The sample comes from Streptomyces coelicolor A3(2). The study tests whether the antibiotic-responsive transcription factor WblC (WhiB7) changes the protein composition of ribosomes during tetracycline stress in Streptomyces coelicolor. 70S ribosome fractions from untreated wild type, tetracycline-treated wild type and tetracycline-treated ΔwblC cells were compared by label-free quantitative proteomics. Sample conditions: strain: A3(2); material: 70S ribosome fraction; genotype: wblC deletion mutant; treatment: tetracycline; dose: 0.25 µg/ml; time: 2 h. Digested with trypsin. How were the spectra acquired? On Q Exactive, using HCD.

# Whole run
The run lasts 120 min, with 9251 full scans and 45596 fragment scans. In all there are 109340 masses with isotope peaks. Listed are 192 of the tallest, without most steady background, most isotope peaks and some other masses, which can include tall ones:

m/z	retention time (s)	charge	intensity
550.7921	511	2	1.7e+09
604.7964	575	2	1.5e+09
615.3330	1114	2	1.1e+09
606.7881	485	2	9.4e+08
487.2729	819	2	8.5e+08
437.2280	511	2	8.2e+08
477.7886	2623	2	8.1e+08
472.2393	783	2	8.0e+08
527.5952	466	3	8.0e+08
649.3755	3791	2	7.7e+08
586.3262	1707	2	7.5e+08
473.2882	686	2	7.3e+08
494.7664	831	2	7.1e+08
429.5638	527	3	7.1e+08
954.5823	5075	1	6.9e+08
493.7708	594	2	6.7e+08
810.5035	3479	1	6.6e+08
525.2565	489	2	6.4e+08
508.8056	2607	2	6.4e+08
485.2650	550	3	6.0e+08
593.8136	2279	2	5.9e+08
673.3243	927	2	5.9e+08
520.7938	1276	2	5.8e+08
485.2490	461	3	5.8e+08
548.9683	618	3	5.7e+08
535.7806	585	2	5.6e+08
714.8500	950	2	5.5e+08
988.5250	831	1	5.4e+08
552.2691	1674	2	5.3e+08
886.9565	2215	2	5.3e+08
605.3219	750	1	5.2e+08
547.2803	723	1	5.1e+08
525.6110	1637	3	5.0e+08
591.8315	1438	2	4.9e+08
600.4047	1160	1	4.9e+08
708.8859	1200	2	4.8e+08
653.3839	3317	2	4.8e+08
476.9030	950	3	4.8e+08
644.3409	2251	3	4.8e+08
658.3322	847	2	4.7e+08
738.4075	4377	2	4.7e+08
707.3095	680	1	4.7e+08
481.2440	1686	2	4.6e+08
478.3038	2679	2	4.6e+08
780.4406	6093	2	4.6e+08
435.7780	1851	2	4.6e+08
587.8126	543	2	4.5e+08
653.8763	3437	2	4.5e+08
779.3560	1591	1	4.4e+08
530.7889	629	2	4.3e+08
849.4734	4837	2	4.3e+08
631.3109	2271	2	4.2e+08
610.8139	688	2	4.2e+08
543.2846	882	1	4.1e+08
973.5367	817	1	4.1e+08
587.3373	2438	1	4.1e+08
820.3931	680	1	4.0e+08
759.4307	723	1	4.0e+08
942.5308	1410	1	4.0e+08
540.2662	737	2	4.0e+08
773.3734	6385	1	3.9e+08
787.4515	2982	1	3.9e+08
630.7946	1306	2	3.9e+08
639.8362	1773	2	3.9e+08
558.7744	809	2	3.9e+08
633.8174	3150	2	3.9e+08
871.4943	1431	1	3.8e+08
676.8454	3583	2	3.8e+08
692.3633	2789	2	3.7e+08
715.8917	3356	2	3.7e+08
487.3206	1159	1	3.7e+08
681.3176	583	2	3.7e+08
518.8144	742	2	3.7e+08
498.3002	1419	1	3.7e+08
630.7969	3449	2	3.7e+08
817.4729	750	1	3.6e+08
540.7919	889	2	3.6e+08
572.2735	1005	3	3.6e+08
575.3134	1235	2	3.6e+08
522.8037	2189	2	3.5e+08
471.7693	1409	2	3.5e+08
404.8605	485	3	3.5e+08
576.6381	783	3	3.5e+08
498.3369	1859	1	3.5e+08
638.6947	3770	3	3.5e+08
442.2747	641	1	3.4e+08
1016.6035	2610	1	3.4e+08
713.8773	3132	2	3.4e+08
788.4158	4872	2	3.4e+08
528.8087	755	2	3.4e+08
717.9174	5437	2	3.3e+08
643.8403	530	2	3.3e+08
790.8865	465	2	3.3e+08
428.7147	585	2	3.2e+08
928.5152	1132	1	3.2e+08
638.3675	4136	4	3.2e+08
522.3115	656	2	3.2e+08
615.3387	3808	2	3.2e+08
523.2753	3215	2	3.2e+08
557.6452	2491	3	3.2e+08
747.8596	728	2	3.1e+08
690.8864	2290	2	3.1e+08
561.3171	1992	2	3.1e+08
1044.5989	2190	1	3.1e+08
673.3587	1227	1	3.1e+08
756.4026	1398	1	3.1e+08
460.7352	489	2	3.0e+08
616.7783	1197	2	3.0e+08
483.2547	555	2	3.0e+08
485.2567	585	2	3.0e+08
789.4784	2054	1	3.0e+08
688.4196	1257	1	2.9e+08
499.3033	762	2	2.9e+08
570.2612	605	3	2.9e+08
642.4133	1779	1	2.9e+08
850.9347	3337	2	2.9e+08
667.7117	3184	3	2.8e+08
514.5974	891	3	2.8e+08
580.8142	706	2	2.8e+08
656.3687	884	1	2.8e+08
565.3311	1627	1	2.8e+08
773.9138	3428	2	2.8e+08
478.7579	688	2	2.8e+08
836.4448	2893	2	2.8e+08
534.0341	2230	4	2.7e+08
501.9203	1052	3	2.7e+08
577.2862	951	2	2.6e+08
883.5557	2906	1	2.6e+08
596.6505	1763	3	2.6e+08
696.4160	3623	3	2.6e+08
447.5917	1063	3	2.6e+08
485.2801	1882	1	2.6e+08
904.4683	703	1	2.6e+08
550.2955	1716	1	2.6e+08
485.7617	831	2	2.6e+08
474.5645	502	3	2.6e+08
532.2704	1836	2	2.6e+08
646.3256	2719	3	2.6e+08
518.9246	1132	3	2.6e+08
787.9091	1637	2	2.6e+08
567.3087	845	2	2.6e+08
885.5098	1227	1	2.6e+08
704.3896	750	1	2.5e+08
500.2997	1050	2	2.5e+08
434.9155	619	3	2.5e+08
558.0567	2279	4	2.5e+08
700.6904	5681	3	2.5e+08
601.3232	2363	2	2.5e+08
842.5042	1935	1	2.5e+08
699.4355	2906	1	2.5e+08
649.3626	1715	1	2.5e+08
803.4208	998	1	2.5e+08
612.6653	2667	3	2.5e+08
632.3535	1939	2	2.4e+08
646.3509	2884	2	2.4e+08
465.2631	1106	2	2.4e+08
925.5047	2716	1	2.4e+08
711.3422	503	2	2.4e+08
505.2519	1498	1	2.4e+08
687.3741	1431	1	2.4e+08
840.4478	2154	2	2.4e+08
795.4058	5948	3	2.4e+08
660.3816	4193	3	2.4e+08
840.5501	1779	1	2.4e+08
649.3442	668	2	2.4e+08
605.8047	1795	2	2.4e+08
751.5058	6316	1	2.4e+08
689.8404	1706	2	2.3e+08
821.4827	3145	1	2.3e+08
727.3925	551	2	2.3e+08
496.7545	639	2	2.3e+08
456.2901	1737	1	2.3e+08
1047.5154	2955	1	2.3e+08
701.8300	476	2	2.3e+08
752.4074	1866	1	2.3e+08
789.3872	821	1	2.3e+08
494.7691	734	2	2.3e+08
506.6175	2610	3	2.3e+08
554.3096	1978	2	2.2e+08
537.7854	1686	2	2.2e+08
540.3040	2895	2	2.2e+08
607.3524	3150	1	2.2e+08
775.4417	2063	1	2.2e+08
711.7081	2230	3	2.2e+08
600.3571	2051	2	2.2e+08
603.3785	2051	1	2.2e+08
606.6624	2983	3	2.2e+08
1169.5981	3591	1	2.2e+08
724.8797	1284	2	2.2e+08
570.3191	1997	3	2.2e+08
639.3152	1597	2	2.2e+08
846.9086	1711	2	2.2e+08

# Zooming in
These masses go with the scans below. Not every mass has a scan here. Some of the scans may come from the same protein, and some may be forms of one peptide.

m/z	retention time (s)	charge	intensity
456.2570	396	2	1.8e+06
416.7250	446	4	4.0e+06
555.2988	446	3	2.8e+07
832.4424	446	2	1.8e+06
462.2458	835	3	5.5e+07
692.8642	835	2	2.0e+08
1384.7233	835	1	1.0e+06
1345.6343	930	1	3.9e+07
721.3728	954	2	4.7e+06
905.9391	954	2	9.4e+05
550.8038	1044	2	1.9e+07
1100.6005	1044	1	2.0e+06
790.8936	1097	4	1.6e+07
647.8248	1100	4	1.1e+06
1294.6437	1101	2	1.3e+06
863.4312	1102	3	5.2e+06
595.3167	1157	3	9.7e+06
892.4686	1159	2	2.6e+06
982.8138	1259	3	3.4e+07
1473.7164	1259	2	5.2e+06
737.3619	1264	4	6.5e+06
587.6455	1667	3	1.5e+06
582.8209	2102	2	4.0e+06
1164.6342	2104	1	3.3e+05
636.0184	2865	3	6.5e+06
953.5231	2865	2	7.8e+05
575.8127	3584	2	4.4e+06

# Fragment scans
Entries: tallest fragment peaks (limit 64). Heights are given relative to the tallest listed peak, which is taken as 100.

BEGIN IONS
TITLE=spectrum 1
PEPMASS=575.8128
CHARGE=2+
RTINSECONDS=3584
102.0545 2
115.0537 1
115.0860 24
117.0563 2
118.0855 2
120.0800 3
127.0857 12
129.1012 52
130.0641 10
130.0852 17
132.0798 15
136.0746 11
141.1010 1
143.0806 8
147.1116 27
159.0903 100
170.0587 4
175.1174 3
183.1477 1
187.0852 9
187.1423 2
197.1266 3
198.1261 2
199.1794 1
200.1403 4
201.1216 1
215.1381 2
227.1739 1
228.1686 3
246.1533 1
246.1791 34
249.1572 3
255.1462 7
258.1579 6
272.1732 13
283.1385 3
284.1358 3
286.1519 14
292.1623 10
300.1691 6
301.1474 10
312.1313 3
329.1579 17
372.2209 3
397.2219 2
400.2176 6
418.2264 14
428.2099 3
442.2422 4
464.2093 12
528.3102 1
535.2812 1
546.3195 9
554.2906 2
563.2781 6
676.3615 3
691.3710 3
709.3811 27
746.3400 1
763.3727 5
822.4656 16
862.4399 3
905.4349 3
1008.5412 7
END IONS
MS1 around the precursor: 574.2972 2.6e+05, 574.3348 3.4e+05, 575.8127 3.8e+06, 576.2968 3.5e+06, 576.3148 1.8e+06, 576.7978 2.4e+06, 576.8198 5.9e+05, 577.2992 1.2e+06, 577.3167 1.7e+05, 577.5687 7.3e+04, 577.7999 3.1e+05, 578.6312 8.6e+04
Peptide candidates:
* [+43.0058]-VWIYKGDVK [0.90]
Protein: Small ribosomal subunit protein uS3 (rpsC, Q9L0D4)
Peak assignments: {"115.0860": "a1", "129.1012": "y1-H2O", "130.0852": "y1-NH3", "136.0746": "immonium Y", "143.0806": "b1", "147.1116": "y1", "159.0903": "immonium W", "228.1686": "y2-H2O", "246.1791": "y2", "272.1732": "int(WI-CO)", "292.1623": "int(YK)", "300.1691": "int(WI)", "301.1474": "int(KGD)", "329.1579": "b2", "400.2176": "y4-H2O", "418.2264": "y4", "442.2422": "b3", "464.2093": "int(YKGD)", "528.3102": "y5-H2O", "546.3195": "y5", "691.3710": "y6-H2O", "709.3811": "y6", "822.4656": "y7", "1008.5412": "y8"}

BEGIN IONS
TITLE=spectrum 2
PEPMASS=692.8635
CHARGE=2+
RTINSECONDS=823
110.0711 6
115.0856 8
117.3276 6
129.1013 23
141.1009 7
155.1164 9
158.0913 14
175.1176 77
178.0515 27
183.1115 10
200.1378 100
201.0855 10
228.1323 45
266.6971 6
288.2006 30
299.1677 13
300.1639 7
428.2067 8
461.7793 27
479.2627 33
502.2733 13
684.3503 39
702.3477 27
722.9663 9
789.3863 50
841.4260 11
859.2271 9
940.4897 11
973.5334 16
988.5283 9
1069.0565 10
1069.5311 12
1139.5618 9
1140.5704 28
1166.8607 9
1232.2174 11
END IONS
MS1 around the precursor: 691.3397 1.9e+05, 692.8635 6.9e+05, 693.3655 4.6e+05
Peptide candidates:
* NIAEVRAENAAAR [0.99]
Protein: Small ribosomal subunit protein uS3 (rpsC, Q9L0D4)
Peak assignments: {"158.0913": "y1-NH3", "175.1176": "y1", "200.1378": "a2", "201.0855": "int(AE)", "228.1323": "b2", "299.1677": "b3", "300.1639": "y3-NH3", "428.2067": "b4", "479.2627": "y9++", "502.2733": "y5", "684.3503": "precursor-NH3++", "702.3477": "y7", "841.4260": "y8-NH3", "940.4897": "y9-NH3", "1069.5311": "y10-NH3", "1139.5618": "b11", "1140.5704": "y11-NH3"}

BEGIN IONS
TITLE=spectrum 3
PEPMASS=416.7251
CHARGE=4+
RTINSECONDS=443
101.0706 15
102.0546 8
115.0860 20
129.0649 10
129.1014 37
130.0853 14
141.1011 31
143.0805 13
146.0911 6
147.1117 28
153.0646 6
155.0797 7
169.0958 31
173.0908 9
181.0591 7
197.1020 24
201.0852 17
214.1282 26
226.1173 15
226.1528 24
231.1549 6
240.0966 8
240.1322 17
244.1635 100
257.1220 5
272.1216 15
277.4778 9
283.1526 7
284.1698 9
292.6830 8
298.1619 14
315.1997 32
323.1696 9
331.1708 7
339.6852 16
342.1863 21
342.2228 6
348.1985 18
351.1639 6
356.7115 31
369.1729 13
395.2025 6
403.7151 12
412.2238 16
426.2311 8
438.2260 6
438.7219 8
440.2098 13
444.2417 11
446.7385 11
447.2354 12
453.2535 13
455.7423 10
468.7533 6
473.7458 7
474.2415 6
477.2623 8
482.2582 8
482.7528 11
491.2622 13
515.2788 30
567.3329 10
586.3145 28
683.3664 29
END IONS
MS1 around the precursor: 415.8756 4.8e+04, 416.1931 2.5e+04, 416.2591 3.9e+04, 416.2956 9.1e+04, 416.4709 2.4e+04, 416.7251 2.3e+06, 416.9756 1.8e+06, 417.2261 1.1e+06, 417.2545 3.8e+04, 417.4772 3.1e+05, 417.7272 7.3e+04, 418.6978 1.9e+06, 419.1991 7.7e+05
Peptide candidates:
* GRKPQQQSAPAAEAPK [0.99]
Protein: Small ribosomal subunit protein uS3 (rpsC, Q9L0D4)
Peak assignments: {"101.0706": "immonium Q", "102.0546": "immonium E", "115.0860": "int(AA-CO)", "129.1014": "y1-H2O", "130.0853": "y1-NH3", "141.1011": "int(AP-CO)", "143.0805": "int(AA)", "147.1117": "y1", "169.0958": "int(AP)", "173.0908": "int(AE-CO)", "197.1020": "b2-NH3", "201.0852": "int(AE)", "214.1282": "b2", "226.1173": "int(PQ)", "226.1528": "y2-H2O", "240.1322": "int(APA)", "244.1635": "y2", "257.1220": "int(QQ)", "272.1216": "int(AAE)", "284.1698": "b5++", "315.1997": "y3", "339.6852": "b6-NH3++", "342.1863": "y7++", "342.2228": "b3", "348.1985": "b6++", "369.1729": "int(PAAE)", "403.7151": "b7-NH3++", "412.2238": "b7++", "426.2311": "y4-H2O", "440.2098": "int(PAAEA)", "444.2417": "y4", "446.7385": "b8-H2O++", "455.7423": "b8++", "474.2415": "b14+++", "482.2582": "b9-H2O++", "482.7528": "b9-NH3++", "491.2622": "b9++", "515.2788": "y5", "567.3329": "b5", "586.3145": "y6", "683.3664": "y7"}

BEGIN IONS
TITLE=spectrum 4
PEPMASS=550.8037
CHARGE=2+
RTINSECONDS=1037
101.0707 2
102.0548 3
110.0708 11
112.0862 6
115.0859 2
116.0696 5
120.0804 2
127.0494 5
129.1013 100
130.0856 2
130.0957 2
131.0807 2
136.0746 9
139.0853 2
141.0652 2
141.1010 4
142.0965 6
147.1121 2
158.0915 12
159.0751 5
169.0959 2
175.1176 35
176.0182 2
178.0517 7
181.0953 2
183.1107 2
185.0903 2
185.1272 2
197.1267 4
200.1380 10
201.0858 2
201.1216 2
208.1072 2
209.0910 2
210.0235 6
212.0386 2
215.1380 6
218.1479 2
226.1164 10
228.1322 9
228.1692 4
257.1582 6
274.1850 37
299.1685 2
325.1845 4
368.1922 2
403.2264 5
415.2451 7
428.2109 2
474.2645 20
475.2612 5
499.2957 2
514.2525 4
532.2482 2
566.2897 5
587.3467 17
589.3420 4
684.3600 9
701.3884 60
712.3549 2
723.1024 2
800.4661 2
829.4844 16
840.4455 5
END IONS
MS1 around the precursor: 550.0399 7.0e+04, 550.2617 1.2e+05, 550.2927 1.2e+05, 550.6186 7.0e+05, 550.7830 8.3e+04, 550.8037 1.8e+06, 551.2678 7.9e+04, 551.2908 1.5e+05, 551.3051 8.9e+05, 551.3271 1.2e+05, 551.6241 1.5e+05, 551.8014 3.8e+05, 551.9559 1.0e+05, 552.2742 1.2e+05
Peptide candidates:
* GDVKNIAEVR [0.99]
Protein: Small ribosomal subunit protein uS3 (rpsC, Q9L0D4)
Peak assignments: {"102.0548": "immonium E", "112.0862": "immonium R-NH3", "158.0915": "y1-NH3", "175.1176": "y1", "185.1272": "int(IA)", "200.1380": "int(NI-CO)", "201.0858": "int(AE)", "228.1322": "int(NI)", "228.1692": "int(VK)", "257.1582": "y2-NH3", "274.1850": "y2", "299.1685": "int(NIA)", "403.2264": "y3", "415.2451": "y7++", "428.2109": "int(NIAE)", "474.2645": "y4", "587.3467": "y5", "684.3600": "y6-NH3", "701.3884": "y6", "829.4844": "y7"}

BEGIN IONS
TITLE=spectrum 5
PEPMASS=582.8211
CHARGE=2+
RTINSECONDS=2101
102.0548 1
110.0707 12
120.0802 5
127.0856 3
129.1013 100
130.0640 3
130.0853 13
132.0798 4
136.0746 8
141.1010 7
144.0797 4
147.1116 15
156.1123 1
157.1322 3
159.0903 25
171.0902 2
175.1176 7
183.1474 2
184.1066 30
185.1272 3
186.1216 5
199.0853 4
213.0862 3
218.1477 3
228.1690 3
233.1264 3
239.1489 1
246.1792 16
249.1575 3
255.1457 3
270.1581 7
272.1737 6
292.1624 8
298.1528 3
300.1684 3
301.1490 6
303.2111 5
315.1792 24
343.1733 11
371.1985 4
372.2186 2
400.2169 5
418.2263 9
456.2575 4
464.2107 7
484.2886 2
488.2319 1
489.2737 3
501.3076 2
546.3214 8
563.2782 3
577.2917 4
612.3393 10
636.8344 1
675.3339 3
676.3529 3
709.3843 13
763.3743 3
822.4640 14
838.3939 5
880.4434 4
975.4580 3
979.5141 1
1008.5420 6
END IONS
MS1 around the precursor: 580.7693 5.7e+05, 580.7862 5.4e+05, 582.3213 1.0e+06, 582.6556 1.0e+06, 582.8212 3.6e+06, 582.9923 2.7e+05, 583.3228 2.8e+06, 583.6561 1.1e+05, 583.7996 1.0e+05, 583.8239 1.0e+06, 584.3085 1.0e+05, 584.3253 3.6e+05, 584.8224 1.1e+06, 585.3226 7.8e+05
Against scan 1, the neutral mass is about 14.02 Da heavier. The peaks in common include scan 1's y1, y2, y4, y5, y6, y7 and y8. Shifted by that mass: scan 1's b2 to 343.1733, b3 to 456.2575.
Peptide candidates:
* [+57.0215]-VWIYKGDVK [0.90]
Protein: Small ribosomal subunit protein uS3 (rpsC, Q9L0D4)
Peak assignments: {"129.1013": "a1", "130.0853": "y1-NH3", "136.0746": "immonium Y", "147.1116": "y1", "159.0903": "immonium W", "186.1216": "int(KG)", "228.1690": "y2-H2O", "246.1792": "y2", "272.1737": "int(WI-CO)", "292.1624": "int(YK)", "300.1684": "int(WI)", "301.1490": "int(KGD)", "315.1792": "a2", "343.1733": "b2", "400.2169": "y4-H2O", "418.2263": "y4", "456.2575": "b3", "464.2107": "int(YKGD)", "546.3214": "y5", "709.3843": "y6", "822.4640": "y7", "1008.5420": "y8"}

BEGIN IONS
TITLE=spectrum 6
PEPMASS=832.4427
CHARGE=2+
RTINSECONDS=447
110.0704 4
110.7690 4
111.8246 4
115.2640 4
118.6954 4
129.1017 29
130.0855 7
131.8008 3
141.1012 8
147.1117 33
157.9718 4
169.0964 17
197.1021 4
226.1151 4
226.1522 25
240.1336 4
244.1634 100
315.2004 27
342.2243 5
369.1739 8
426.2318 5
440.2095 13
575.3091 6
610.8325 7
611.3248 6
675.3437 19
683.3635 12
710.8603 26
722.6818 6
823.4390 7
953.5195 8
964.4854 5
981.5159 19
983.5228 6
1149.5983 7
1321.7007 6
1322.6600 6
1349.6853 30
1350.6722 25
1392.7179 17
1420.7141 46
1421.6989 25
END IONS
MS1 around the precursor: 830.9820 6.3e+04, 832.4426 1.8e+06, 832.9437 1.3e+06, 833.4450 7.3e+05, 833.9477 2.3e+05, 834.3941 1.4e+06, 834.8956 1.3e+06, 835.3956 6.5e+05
The same neutral mass as scan 3, at another charge and at about the same time. Recurring here: that scan's b3, y1, y2, y3 and y7.
Peptide candidates:
* GRKPQQQSAPAAEAPK [0.99]
Protein: Small ribosomal subunit protein uS3 (rpsC, Q9L0D4)
Peak assignments: {"129.1017": "y1-H2O", "130.0855": "y1-NH3", "141.1012": "int(AP-CO)", "147.1117": "y1", "169.0964": "int(AP)", "197.1021": "b2-NH3", "226.1151": "int(PQ)", "226.1522": "y2-H2O", "240.1336": "int(APA)", "244.1634": "y2", "315.2004": "y3", "342.2243": "b3", "369.1739": "int(PAAE)", "426.2318": "y4-H2O", "440.2095": "int(PAAEA)", "575.3091": "b11++", "610.8325": "b12++", "675.3437": "b13++", "683.3635": "y7", "710.8603": "b14++", "823.4390": "b7", "953.5195": "a9", "964.4854": "b9-NH3", "981.5159": "b9", "1149.5983": "b11", "1322.6600": "y13", "1349.6853": "b13", "1392.7179": "a14", "1420.7141": "b14"}

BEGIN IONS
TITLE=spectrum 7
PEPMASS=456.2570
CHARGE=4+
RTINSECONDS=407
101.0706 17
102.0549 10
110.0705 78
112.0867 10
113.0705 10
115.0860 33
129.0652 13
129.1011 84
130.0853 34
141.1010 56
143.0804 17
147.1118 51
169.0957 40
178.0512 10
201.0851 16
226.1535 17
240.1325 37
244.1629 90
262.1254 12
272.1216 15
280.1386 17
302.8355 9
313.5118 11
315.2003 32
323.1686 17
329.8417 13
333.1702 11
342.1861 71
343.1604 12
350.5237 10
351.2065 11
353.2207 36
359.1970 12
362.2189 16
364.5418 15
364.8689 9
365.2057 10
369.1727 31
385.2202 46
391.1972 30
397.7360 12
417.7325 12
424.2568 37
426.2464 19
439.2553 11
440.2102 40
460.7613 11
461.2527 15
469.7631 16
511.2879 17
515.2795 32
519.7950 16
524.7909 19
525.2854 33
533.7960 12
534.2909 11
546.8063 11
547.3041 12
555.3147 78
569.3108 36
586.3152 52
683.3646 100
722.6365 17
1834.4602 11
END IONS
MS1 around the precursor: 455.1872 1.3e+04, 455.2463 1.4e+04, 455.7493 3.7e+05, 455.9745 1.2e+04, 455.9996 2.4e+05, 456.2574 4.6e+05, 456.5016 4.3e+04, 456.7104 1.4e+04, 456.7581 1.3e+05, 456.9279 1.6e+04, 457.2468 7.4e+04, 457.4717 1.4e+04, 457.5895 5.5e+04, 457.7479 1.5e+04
Peptide candidates:
* RGRKPQQQSAPAAEAPK via the M+2 peak [0.90]
Protein: Small ribosomal subunit protein uS3 (rpsC, Q9L0D4)
Peak assignments: {"101.0706": "immonium Q", "102.0549": "immonium E", "112.0867": "immonium R-NH3", "129.1011": "y1-H2O", "130.0853": "y1-NH3", "147.1118": "y1", "226.1535": "y2-H2O", "240.1325": "int(APA)", "244.1629": "y2", "272.1216": "int(AAE)", "315.2003": "y3", "342.1861": "y7++", "343.1604": "int(AAEA)", "353.2207": "b6-H2O++", "362.2189": "b6++", "369.1727": "int(PAAE)", "417.7325": "b7-NH3++", "426.2464": "b7++", "440.2102": "int(PAAEA)", "515.2795": "y5", "524.7909": "b9-H2O++", "525.2854": "b9-NH3++", "533.7960": "b9++", "569.3108": "b10++", "586.3152": "y6", "683.3646": "y7"}

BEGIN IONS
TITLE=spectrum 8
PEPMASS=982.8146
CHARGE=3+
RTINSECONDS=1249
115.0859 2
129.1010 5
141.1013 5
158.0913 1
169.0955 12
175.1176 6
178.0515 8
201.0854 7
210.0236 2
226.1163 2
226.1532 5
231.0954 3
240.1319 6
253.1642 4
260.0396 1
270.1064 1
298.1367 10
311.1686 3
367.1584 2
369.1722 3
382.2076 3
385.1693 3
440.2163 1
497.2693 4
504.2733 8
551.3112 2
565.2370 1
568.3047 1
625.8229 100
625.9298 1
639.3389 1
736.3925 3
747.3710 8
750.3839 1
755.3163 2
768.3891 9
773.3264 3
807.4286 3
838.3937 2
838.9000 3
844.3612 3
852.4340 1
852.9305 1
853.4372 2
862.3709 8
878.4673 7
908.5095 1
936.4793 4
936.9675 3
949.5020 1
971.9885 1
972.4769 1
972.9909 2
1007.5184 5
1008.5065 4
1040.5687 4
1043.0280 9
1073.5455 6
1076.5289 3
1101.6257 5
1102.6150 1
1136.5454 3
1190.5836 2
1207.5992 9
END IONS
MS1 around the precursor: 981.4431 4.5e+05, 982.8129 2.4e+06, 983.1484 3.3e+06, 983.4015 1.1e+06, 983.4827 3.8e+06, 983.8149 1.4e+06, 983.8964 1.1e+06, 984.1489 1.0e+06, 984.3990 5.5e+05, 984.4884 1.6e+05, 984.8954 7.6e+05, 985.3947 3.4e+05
Peptide candidates:
* KPQQQSAPAAEAPKAEAPAAAAPAESTGTEA [0.90]
Protein: Small ribosomal subunit protein uS3 (rpsC, Q9L0D4)
Peak assignments: {"169.0955": "b3-NH3++", "201.0854": "y2-H2O", "226.1532": "b2", "240.1319": "int(APA)", "298.1367": "int(EAP)", "311.1686": "int(APAA)", "369.1722": "int(PAAE)", "382.2076": "int(PAAAA)", "385.1693": "int(PAES)", "497.2693": "int(PKAEA)", "504.2733": "b10++", "565.2370": "y6", "750.3839": "b7-H2O", "768.3891": "b7", "844.3612": "y9-H2O", "852.4340": "b17++", "852.9305": "b17++ iso1", "853.4372": "b17++ iso2", "862.3709": "y9", "936.4793": "b9", "971.9885": "b20++", "1007.5184": "b10", "1043.0280": "b22++", "1136.5454": "b11", "1190.5836": "b12-NH3", "1207.5992": "b12"}

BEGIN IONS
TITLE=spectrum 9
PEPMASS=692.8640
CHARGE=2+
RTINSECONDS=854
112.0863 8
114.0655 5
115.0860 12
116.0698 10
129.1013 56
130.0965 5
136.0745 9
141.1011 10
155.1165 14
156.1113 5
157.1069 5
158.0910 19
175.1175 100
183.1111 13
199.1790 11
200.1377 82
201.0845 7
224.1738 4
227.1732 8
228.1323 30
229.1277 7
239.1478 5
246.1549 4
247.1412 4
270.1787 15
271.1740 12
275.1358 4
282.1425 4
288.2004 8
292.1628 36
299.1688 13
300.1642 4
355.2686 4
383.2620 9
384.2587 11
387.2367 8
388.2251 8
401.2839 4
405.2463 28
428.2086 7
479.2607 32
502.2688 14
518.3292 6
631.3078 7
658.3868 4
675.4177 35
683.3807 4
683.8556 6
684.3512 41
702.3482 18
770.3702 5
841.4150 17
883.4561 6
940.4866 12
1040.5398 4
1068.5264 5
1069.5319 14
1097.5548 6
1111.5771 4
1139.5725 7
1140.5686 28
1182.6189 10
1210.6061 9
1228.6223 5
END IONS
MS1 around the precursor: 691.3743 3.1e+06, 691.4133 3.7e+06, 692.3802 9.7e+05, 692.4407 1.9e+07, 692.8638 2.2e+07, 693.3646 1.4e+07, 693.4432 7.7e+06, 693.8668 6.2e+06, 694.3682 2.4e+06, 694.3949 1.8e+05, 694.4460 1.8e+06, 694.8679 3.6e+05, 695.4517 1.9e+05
Same precursor as scan 2. The peaks in common include that scan's b2, b3, b4, b11, y1, y5, y7 and y9++.
Peptide candidates:
* NIAEVRAENAAAR [0.99]
Protein: Small ribosomal subunit protein uS3 (rpsC, Q9L0D4)
Peak assignments: {"112.0863": "immonium R-NH3", "157.1069": "y1-H2O", "158.0910": "y1-NH3", "175.1175": "y1", "200.1377": "a2", "201.0845": "int(AE)", "228.1323": "b2", "229.1277": "y2-NH3", "246.1549": "y2", "271.1740": "a3", "282.1425": "b3-NH3", "299.1688": "b3", "300.1642": "y3-NH3", "388.2251": "y4", "428.2086": "b4", "479.2607": "y9++", "502.2688": "y5", "631.3078": "y6", "683.3807": "b6", "683.8556": "precursor-H2O++", "684.3512": "precursor-NH3++", "702.3482": "y7", "841.4150": "y8-NH3", "883.4561": "b8", "940.4866": "y9-NH3", "1040.5398": "a10", "1068.5264": "b10", "1069.5319": "y10-NH3", "1111.5771": "a11", "1139.5725": "b11", "1140.5686": "y11-NH3", "1182.6189": "a12", "1210.6061": "b12"}

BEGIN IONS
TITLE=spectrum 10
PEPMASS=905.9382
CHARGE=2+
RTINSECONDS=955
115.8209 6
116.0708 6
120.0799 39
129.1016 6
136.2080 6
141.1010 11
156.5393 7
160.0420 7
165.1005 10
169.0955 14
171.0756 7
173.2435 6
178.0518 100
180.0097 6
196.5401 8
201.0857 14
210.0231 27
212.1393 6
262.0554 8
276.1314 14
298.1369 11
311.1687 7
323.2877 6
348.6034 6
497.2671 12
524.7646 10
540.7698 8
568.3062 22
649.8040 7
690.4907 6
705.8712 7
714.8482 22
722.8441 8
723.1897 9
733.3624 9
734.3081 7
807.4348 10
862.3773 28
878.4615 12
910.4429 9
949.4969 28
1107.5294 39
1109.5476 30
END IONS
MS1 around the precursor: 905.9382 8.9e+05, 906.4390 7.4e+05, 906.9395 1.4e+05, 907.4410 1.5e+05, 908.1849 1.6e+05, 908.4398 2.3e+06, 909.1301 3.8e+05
Peptide candidates:
* APKAEAPAAAAPAESTGTEA [0.90]
Protein: Small ribosomal subunit protein uS3 (rpsC, Q9L0D4)
Peak assignments: {"141.1010": "a2", "169.0955": "b2", "201.0857": "y2-H2O", "298.1369": "int(EAP)", "311.1687": "int(APAA)", "497.2671": "b5", "568.3062": "b6", "807.4348": "b9", "862.3773": "y9", "878.4615": "b10", "949.4969": "b11"}

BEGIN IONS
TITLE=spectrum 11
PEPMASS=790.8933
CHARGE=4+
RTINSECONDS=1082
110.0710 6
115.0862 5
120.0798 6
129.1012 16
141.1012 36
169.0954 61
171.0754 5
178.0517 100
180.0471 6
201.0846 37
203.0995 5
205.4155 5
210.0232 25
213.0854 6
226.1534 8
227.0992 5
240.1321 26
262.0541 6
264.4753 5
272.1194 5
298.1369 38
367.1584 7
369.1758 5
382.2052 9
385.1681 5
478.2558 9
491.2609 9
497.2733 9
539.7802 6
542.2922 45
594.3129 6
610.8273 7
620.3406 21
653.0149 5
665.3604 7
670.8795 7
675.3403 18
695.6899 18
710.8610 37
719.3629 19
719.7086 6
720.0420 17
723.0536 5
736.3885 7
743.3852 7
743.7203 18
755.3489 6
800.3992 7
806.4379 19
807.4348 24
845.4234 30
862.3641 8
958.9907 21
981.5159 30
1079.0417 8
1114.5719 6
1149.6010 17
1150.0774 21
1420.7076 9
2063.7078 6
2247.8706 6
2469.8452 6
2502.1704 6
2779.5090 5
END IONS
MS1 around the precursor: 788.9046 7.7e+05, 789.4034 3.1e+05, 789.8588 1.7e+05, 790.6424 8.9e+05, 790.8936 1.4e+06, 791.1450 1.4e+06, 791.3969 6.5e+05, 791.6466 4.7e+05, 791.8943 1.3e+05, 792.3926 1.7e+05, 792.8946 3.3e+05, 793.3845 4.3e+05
Peptide candidates:
* GRKPQQQSAPAAEAPKAEAPAAAAPAESTGTEA via the M+1 peak [0.90]
Protein: Small ribosomal subunit protein uS3 (rpsC, Q9L0D4)
Peak assignments: {"201.0846": "y2-H2O", "240.1321": "int(APA)", "272.1194": "int(AAE)", "298.1369": "int(EAP)", "369.1758": "int(PAAE)", "382.2052": "int(PAAAA)", "385.1681": "int(PAES)", "491.2609": "b9++", "539.7802": "b10++", "610.8273": "b12++", "675.3403": "b13++", "695.6899": "b21+++", "710.8610": "b14++", "719.3629": "b22+++", "862.3641": "y9", "958.9907": "b19++", "981.5159": "b9", "1149.6010": "b11", "1420.7076": "b14"}

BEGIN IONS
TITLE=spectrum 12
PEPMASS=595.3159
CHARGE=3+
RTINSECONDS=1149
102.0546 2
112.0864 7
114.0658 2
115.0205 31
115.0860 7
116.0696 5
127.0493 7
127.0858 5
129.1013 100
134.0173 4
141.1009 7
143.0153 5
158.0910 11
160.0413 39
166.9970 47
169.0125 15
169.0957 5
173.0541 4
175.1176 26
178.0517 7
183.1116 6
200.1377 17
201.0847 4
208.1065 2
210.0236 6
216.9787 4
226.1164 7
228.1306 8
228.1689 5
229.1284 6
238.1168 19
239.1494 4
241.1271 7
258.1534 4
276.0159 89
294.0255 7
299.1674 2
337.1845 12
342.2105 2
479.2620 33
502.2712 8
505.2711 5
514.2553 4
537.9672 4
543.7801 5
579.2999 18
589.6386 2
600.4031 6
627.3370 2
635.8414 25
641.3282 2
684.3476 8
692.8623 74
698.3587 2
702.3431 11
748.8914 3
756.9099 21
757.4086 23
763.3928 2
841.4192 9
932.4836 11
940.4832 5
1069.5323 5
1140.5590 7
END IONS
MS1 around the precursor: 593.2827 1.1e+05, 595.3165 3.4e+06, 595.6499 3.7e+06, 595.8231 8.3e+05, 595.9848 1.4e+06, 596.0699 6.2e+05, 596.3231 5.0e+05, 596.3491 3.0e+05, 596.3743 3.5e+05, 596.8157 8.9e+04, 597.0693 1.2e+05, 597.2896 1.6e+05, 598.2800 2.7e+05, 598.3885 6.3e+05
Compared with scan 9, the neutral mass is about 399.21 Da heavier. Shared peaks include scan 9's y1, y5, y7 and y9++. Moved by the same mass: scan 9's b2 to 627.3370 (b6 here).
Peptide candidates:
* GDVKNIAEVRAENAAAR [0.99]
Protein: Small ribosomal subunit protein uS3 (rpsC, Q9L0D4)
Peak assignments: {"102.0546": "immonium E", "112.0864": "immonium R-NH3", "158.0910": "y1-NH3", "173.0541": "b2", "175.1176": "y1", "229.1284": "y2-NH3", "299.1674": "int(NIA)", "342.2105": "int(VKN)", "479.2620": "y9++", "502.2712": "y5", "514.2553": "b5", "537.9672": "y15+++", "543.7801": "y10++", "579.2999": "y11++", "589.6386": "precursor-NH3+++", "627.3370": "b6", "635.8414": "y12++", "692.8623": "y13++", "702.3431": "y7", "756.9099": "y14++", "757.4086": "y14++ iso1", "841.4192": "y8-NH3", "940.4832": "y9-NH3", "1069.5323": "y10-NH3", "1140.5590": "y11-NH3"}

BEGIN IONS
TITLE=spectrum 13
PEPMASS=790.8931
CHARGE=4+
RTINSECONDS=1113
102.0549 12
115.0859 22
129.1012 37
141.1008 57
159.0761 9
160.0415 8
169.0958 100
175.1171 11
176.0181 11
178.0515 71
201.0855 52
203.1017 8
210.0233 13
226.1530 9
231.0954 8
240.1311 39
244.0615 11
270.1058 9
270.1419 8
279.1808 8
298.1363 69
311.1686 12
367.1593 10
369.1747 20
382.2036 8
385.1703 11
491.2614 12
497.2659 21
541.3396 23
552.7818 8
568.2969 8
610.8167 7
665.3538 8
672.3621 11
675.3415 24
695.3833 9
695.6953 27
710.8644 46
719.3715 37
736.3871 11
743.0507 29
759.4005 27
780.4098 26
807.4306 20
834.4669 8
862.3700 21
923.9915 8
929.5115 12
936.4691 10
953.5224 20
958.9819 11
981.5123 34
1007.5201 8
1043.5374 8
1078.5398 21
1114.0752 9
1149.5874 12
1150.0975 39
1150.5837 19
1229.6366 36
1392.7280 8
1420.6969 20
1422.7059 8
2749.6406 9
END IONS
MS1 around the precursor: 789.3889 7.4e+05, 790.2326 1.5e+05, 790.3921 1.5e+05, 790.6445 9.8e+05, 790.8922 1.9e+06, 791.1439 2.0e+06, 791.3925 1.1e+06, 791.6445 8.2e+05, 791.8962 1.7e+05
Peptide candidates:
* GRKPQQQSAPAAEAPKAEAPAAAAPAESTGTEA via the M+1 peak [0.90]
Protein: Small ribosomal subunit protein uS3 (rpsC, Q9L0D4)
Peak assignments: {"102.0549": "immonium E", "201.0855": "y2-H2O", "240.1311": "int(APA)", "298.1363": "int(EAP)", "311.1686": "int(APAA)", "369.1747": "int(PAAE)", "382.2036": "int(PAAAA)", "385.1703": "int(PAES)", "491.2614": "b9++", "497.2659": "int(PKAEA)", "610.8167": "b12++", "675.3415": "b13++", "695.3833": "b6", "695.6953": "b21+++", "710.8644": "b14++", "719.3715": "b22+++", "743.0507": "b23+++", "759.4005": "b15++", "862.3700": "y9", "953.5224": "a9", "958.9819": "b19++", "981.5123": "b9", "1007.5201": "b20++", "1078.5398": "b22++", "1114.0752": "b23++", "1149.5874": "b24++", "1150.0975": "b24++ iso1", "1420.6969": "b30++"}

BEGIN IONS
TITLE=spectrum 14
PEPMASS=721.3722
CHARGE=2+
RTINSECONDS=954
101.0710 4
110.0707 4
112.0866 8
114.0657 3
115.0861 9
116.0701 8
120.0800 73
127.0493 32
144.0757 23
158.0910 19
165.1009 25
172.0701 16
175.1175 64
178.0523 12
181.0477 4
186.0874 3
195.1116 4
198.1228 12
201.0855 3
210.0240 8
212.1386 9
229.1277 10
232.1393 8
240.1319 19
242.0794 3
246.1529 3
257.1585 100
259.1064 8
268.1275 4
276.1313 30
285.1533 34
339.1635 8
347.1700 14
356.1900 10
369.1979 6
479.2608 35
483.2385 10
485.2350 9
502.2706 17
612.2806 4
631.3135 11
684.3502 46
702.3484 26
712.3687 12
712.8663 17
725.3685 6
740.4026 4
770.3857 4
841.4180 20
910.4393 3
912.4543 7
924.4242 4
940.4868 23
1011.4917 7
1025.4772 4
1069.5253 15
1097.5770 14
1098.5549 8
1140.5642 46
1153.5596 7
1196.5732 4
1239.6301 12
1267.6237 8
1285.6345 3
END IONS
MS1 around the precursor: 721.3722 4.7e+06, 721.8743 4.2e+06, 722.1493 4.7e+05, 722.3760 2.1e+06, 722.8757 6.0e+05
Against scan 9, the neutral mass is about 57.02 Da heavier. The peaks in common include scan 9's y1, y2, y5, y6, y7 and y9++. Shifted by that mass: that scan's b2 to 285.1533, b3 to 356.1900, b4 to 485.2350, b6 to 740.4026, b8 to 940.4868.
Peptide candidates:
* [+57.0215]-NIAEVRAENAAAR [0.85]
Protein: Small ribosomal subunit protein uS3 (rpsC, Q9L0D4)
Peak assignments: {"112.0866": "immonium R-NH3", "144.0757": "a1", "158.0910": "y1-NH3", "172.0701": "b1", "175.1175": "y1", "186.0874": "int(NA)", "201.0855": "int(AE)", "229.1277": "y2-NH3", "246.1529": "y2", "257.1585": "a2", "268.1275": "b2-NH3", "285.1533": "b2", "339.1635": "b3-NH3", "356.1900": "b3", "479.2608": "y9++", "485.2350": "b4", "502.2706": "y5", "631.3135": "y6", "702.3484": "y7", "712.3687": "precursor-H2O++", "712.8663": "precursor-NH3++", "740.4026": "b6", "841.4180": "y8-NH3", "940.4868": "b8", "1069.5253": "y10-NH3", "1140.5642": "y11-NH3", "1196.5732": "b11", "1239.6301": "a12", "1267.6237": "b12"}

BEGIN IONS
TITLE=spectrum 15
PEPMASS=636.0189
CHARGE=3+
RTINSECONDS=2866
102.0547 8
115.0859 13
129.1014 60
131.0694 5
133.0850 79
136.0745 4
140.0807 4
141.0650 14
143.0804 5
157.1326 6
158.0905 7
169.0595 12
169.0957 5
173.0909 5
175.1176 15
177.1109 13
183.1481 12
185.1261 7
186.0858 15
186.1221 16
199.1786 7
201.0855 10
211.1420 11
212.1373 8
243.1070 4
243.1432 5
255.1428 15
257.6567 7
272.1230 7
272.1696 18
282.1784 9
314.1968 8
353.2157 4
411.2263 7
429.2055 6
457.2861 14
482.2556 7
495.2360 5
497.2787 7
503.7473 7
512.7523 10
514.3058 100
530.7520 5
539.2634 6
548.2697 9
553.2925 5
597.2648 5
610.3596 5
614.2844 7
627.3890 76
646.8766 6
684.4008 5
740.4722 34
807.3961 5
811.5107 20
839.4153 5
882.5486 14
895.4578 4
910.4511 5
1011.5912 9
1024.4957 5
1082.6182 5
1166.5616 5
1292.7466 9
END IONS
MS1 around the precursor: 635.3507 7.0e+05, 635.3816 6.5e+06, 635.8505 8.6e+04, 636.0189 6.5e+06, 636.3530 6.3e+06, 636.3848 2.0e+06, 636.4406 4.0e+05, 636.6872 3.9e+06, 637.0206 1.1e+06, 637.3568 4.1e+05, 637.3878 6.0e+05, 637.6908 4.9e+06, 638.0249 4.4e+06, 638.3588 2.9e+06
Peptide candidates:
* ANGNGKAPLAEAALLGGKPR via the M+1 peak [0.90]
Protein: Probable cytosol aminopeptidase (pepA, Q9S2Q7)
Peak assignments: {"102.0547": "immonium E", "115.0859": "int(AA-CO)", "143.0804": "int(AA)", "157.1326": "int(LA-CO)", "158.0905": "a2", "169.0595": "b2-NH3", "169.0957": "int(AP)", "173.0909": "int(AE-CO)", "175.1176": "y1", "183.1481": "int(PL-CO)", "185.1261": "int(LA)", "186.0858": "b2", "186.1221": "int(GK)", "201.0855": "int(AE)", "211.1420": "int(PL)", "243.1070": "b3", "243.1432": "int(GGK)", "255.1428": "y2-NH3", "257.6567": "y5++", "272.1230": "int(AEA)", "272.1696": "y2", "282.1784": "int(APL)", "314.1968": "y6++", "353.2157": "int(APLA)", "457.2861": "y4", "482.2556": "int(PLAEA)", "497.2787": "y5-NH3", "503.7473": "b11-NH3++", "514.3058": "y5", "539.2634": "b12-NH3++", "553.2925": "int(PLAEAA)", "610.3596": "y6-NH3", "627.3890": "y6", "646.8766": "y13++", "740.4722": "y7", "811.5107": "y8", "882.5486": "y9", "1011.5912": "y10", "1082.6182": "y11", "1292.7466": "y13"}

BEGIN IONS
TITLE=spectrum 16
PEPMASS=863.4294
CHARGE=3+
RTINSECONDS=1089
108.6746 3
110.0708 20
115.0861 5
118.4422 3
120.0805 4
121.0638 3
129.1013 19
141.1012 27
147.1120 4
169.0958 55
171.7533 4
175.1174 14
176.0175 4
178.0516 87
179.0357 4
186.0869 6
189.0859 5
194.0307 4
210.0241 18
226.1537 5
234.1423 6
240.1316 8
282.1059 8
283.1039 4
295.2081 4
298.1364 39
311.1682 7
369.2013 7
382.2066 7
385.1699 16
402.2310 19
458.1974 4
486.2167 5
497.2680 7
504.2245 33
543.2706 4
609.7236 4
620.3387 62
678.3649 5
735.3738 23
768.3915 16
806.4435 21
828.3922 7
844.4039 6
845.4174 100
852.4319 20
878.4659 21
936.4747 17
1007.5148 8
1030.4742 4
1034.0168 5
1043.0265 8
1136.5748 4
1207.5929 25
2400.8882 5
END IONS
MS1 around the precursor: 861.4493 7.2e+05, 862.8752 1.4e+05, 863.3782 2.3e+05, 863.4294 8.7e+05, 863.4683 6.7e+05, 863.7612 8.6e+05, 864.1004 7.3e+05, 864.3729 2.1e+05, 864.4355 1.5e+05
Against scan 8, the neutral mass is about 358.16 Da lighter. Recurring here: scan 8's b2, b7, b9, b10, b12, b17++ and b22++. Moved by the same mass: scan 8's y9 to 504.2245 (y5 here).
Peptide candidates:
* KPQQQSAPAAEAPKAEAPAAAAPAEST [0.90]
Protein: Small ribosomal subunit protein uS3 (rpsC, Q9L0D4)
Peak assignments: {"169.0958": "b3-NH3++", "189.0859": "y2-H2O", "226.1537": "b2", "240.1316": "int(APA)", "298.1364": "int(EAP)", "311.1682": "int(APAA)", "382.2066": "int(PAAAA)", "385.1699": "int(PAES)", "486.2167": "y5-H2O", "497.2680": "int(PKAEA)", "504.2245": "y5", "768.3915": "b7", "852.4319": "b17++", "936.4747": "b9", "1007.5148": "b10", "1034.0168": "b22-H2O++", "1043.0265": "b22++", "1207.5929": "b12"}

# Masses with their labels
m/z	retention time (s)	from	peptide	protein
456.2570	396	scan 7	RGRKPQQQSAPAAEAPK via the M+2 peak	rpsC
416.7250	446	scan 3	GRKPQQQSAPAAEAPK	rpsC
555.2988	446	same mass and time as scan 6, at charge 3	GRKPQQQSAPAAEAPK	rpsC
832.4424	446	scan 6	GRKPQQQSAPAAEAPK	rpsC
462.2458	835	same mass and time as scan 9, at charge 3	NIAEVRAENAAAR	rpsC
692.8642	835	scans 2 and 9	NIAEVRAENAAAR	rpsC
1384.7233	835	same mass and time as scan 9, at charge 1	NIAEVRAENAAAR	rpsC
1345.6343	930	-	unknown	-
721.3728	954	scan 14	[+57.0215]-NIAEVRAENAAAR	rpsC
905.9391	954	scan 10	APKAEAPAAAAPAESTGTEA	rpsC
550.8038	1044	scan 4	GDVKNIAEVR	rpsC
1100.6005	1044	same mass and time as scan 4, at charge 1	GDVKNIAEVR	rpsC
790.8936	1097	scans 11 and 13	GRKPQQQSAPAAEAPKAEAPAAAAPAESTGTEA via the M+1 peak	rpsC
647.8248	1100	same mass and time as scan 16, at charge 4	KPQQQSAPAAEAPKAEAPAAAAPAEST	rpsC
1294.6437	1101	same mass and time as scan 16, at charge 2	KPQQQSAPAAEAPKAEAPAAAAPAEST	rpsC
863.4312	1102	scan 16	KPQQQSAPAAEAPKAEAPAAAAPAEST	rpsC
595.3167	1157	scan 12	GDVKNIAEVRAENAAAR	rpsC
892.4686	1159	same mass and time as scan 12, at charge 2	GDVKNIAEVRAENAAAR	rpsC
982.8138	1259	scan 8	KPQQQSAPAAEAPKAEAPAAAAPAESTGTEA	rpsC
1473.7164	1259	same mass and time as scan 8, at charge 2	KPQQQSAPAAEAPKAEAPAAAAPAESTGTEA	rpsC
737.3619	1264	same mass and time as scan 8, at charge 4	KPQQQSAPAAEAPKAEAPAAAAPAESTGTEA	rpsC
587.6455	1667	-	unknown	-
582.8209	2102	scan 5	[+57.0215]-VWIYKGDVK	rpsC
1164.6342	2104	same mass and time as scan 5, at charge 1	[+57.0215]-VWIYKGDVK	rpsC
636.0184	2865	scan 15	ANGNGKAPLAEAALLGGKPR via the M+1 peak	pepA
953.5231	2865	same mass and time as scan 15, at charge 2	ANGNGKAPLAEAALLGGKPR via the M+1 peak	pepA
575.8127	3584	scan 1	[+43.0058]-VWIYKGDVK	rpsC

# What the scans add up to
- Scans 1, 2, 3, 4, 5, 6, 7, 8, 9, 10, 11, 12, 13, 14 and 16: 10 peptides of Small ribosomal subunit protein uS3 (rpsC, Q9L0D4). These scans cover residues 199-220 and 244-277 of its 277 residues.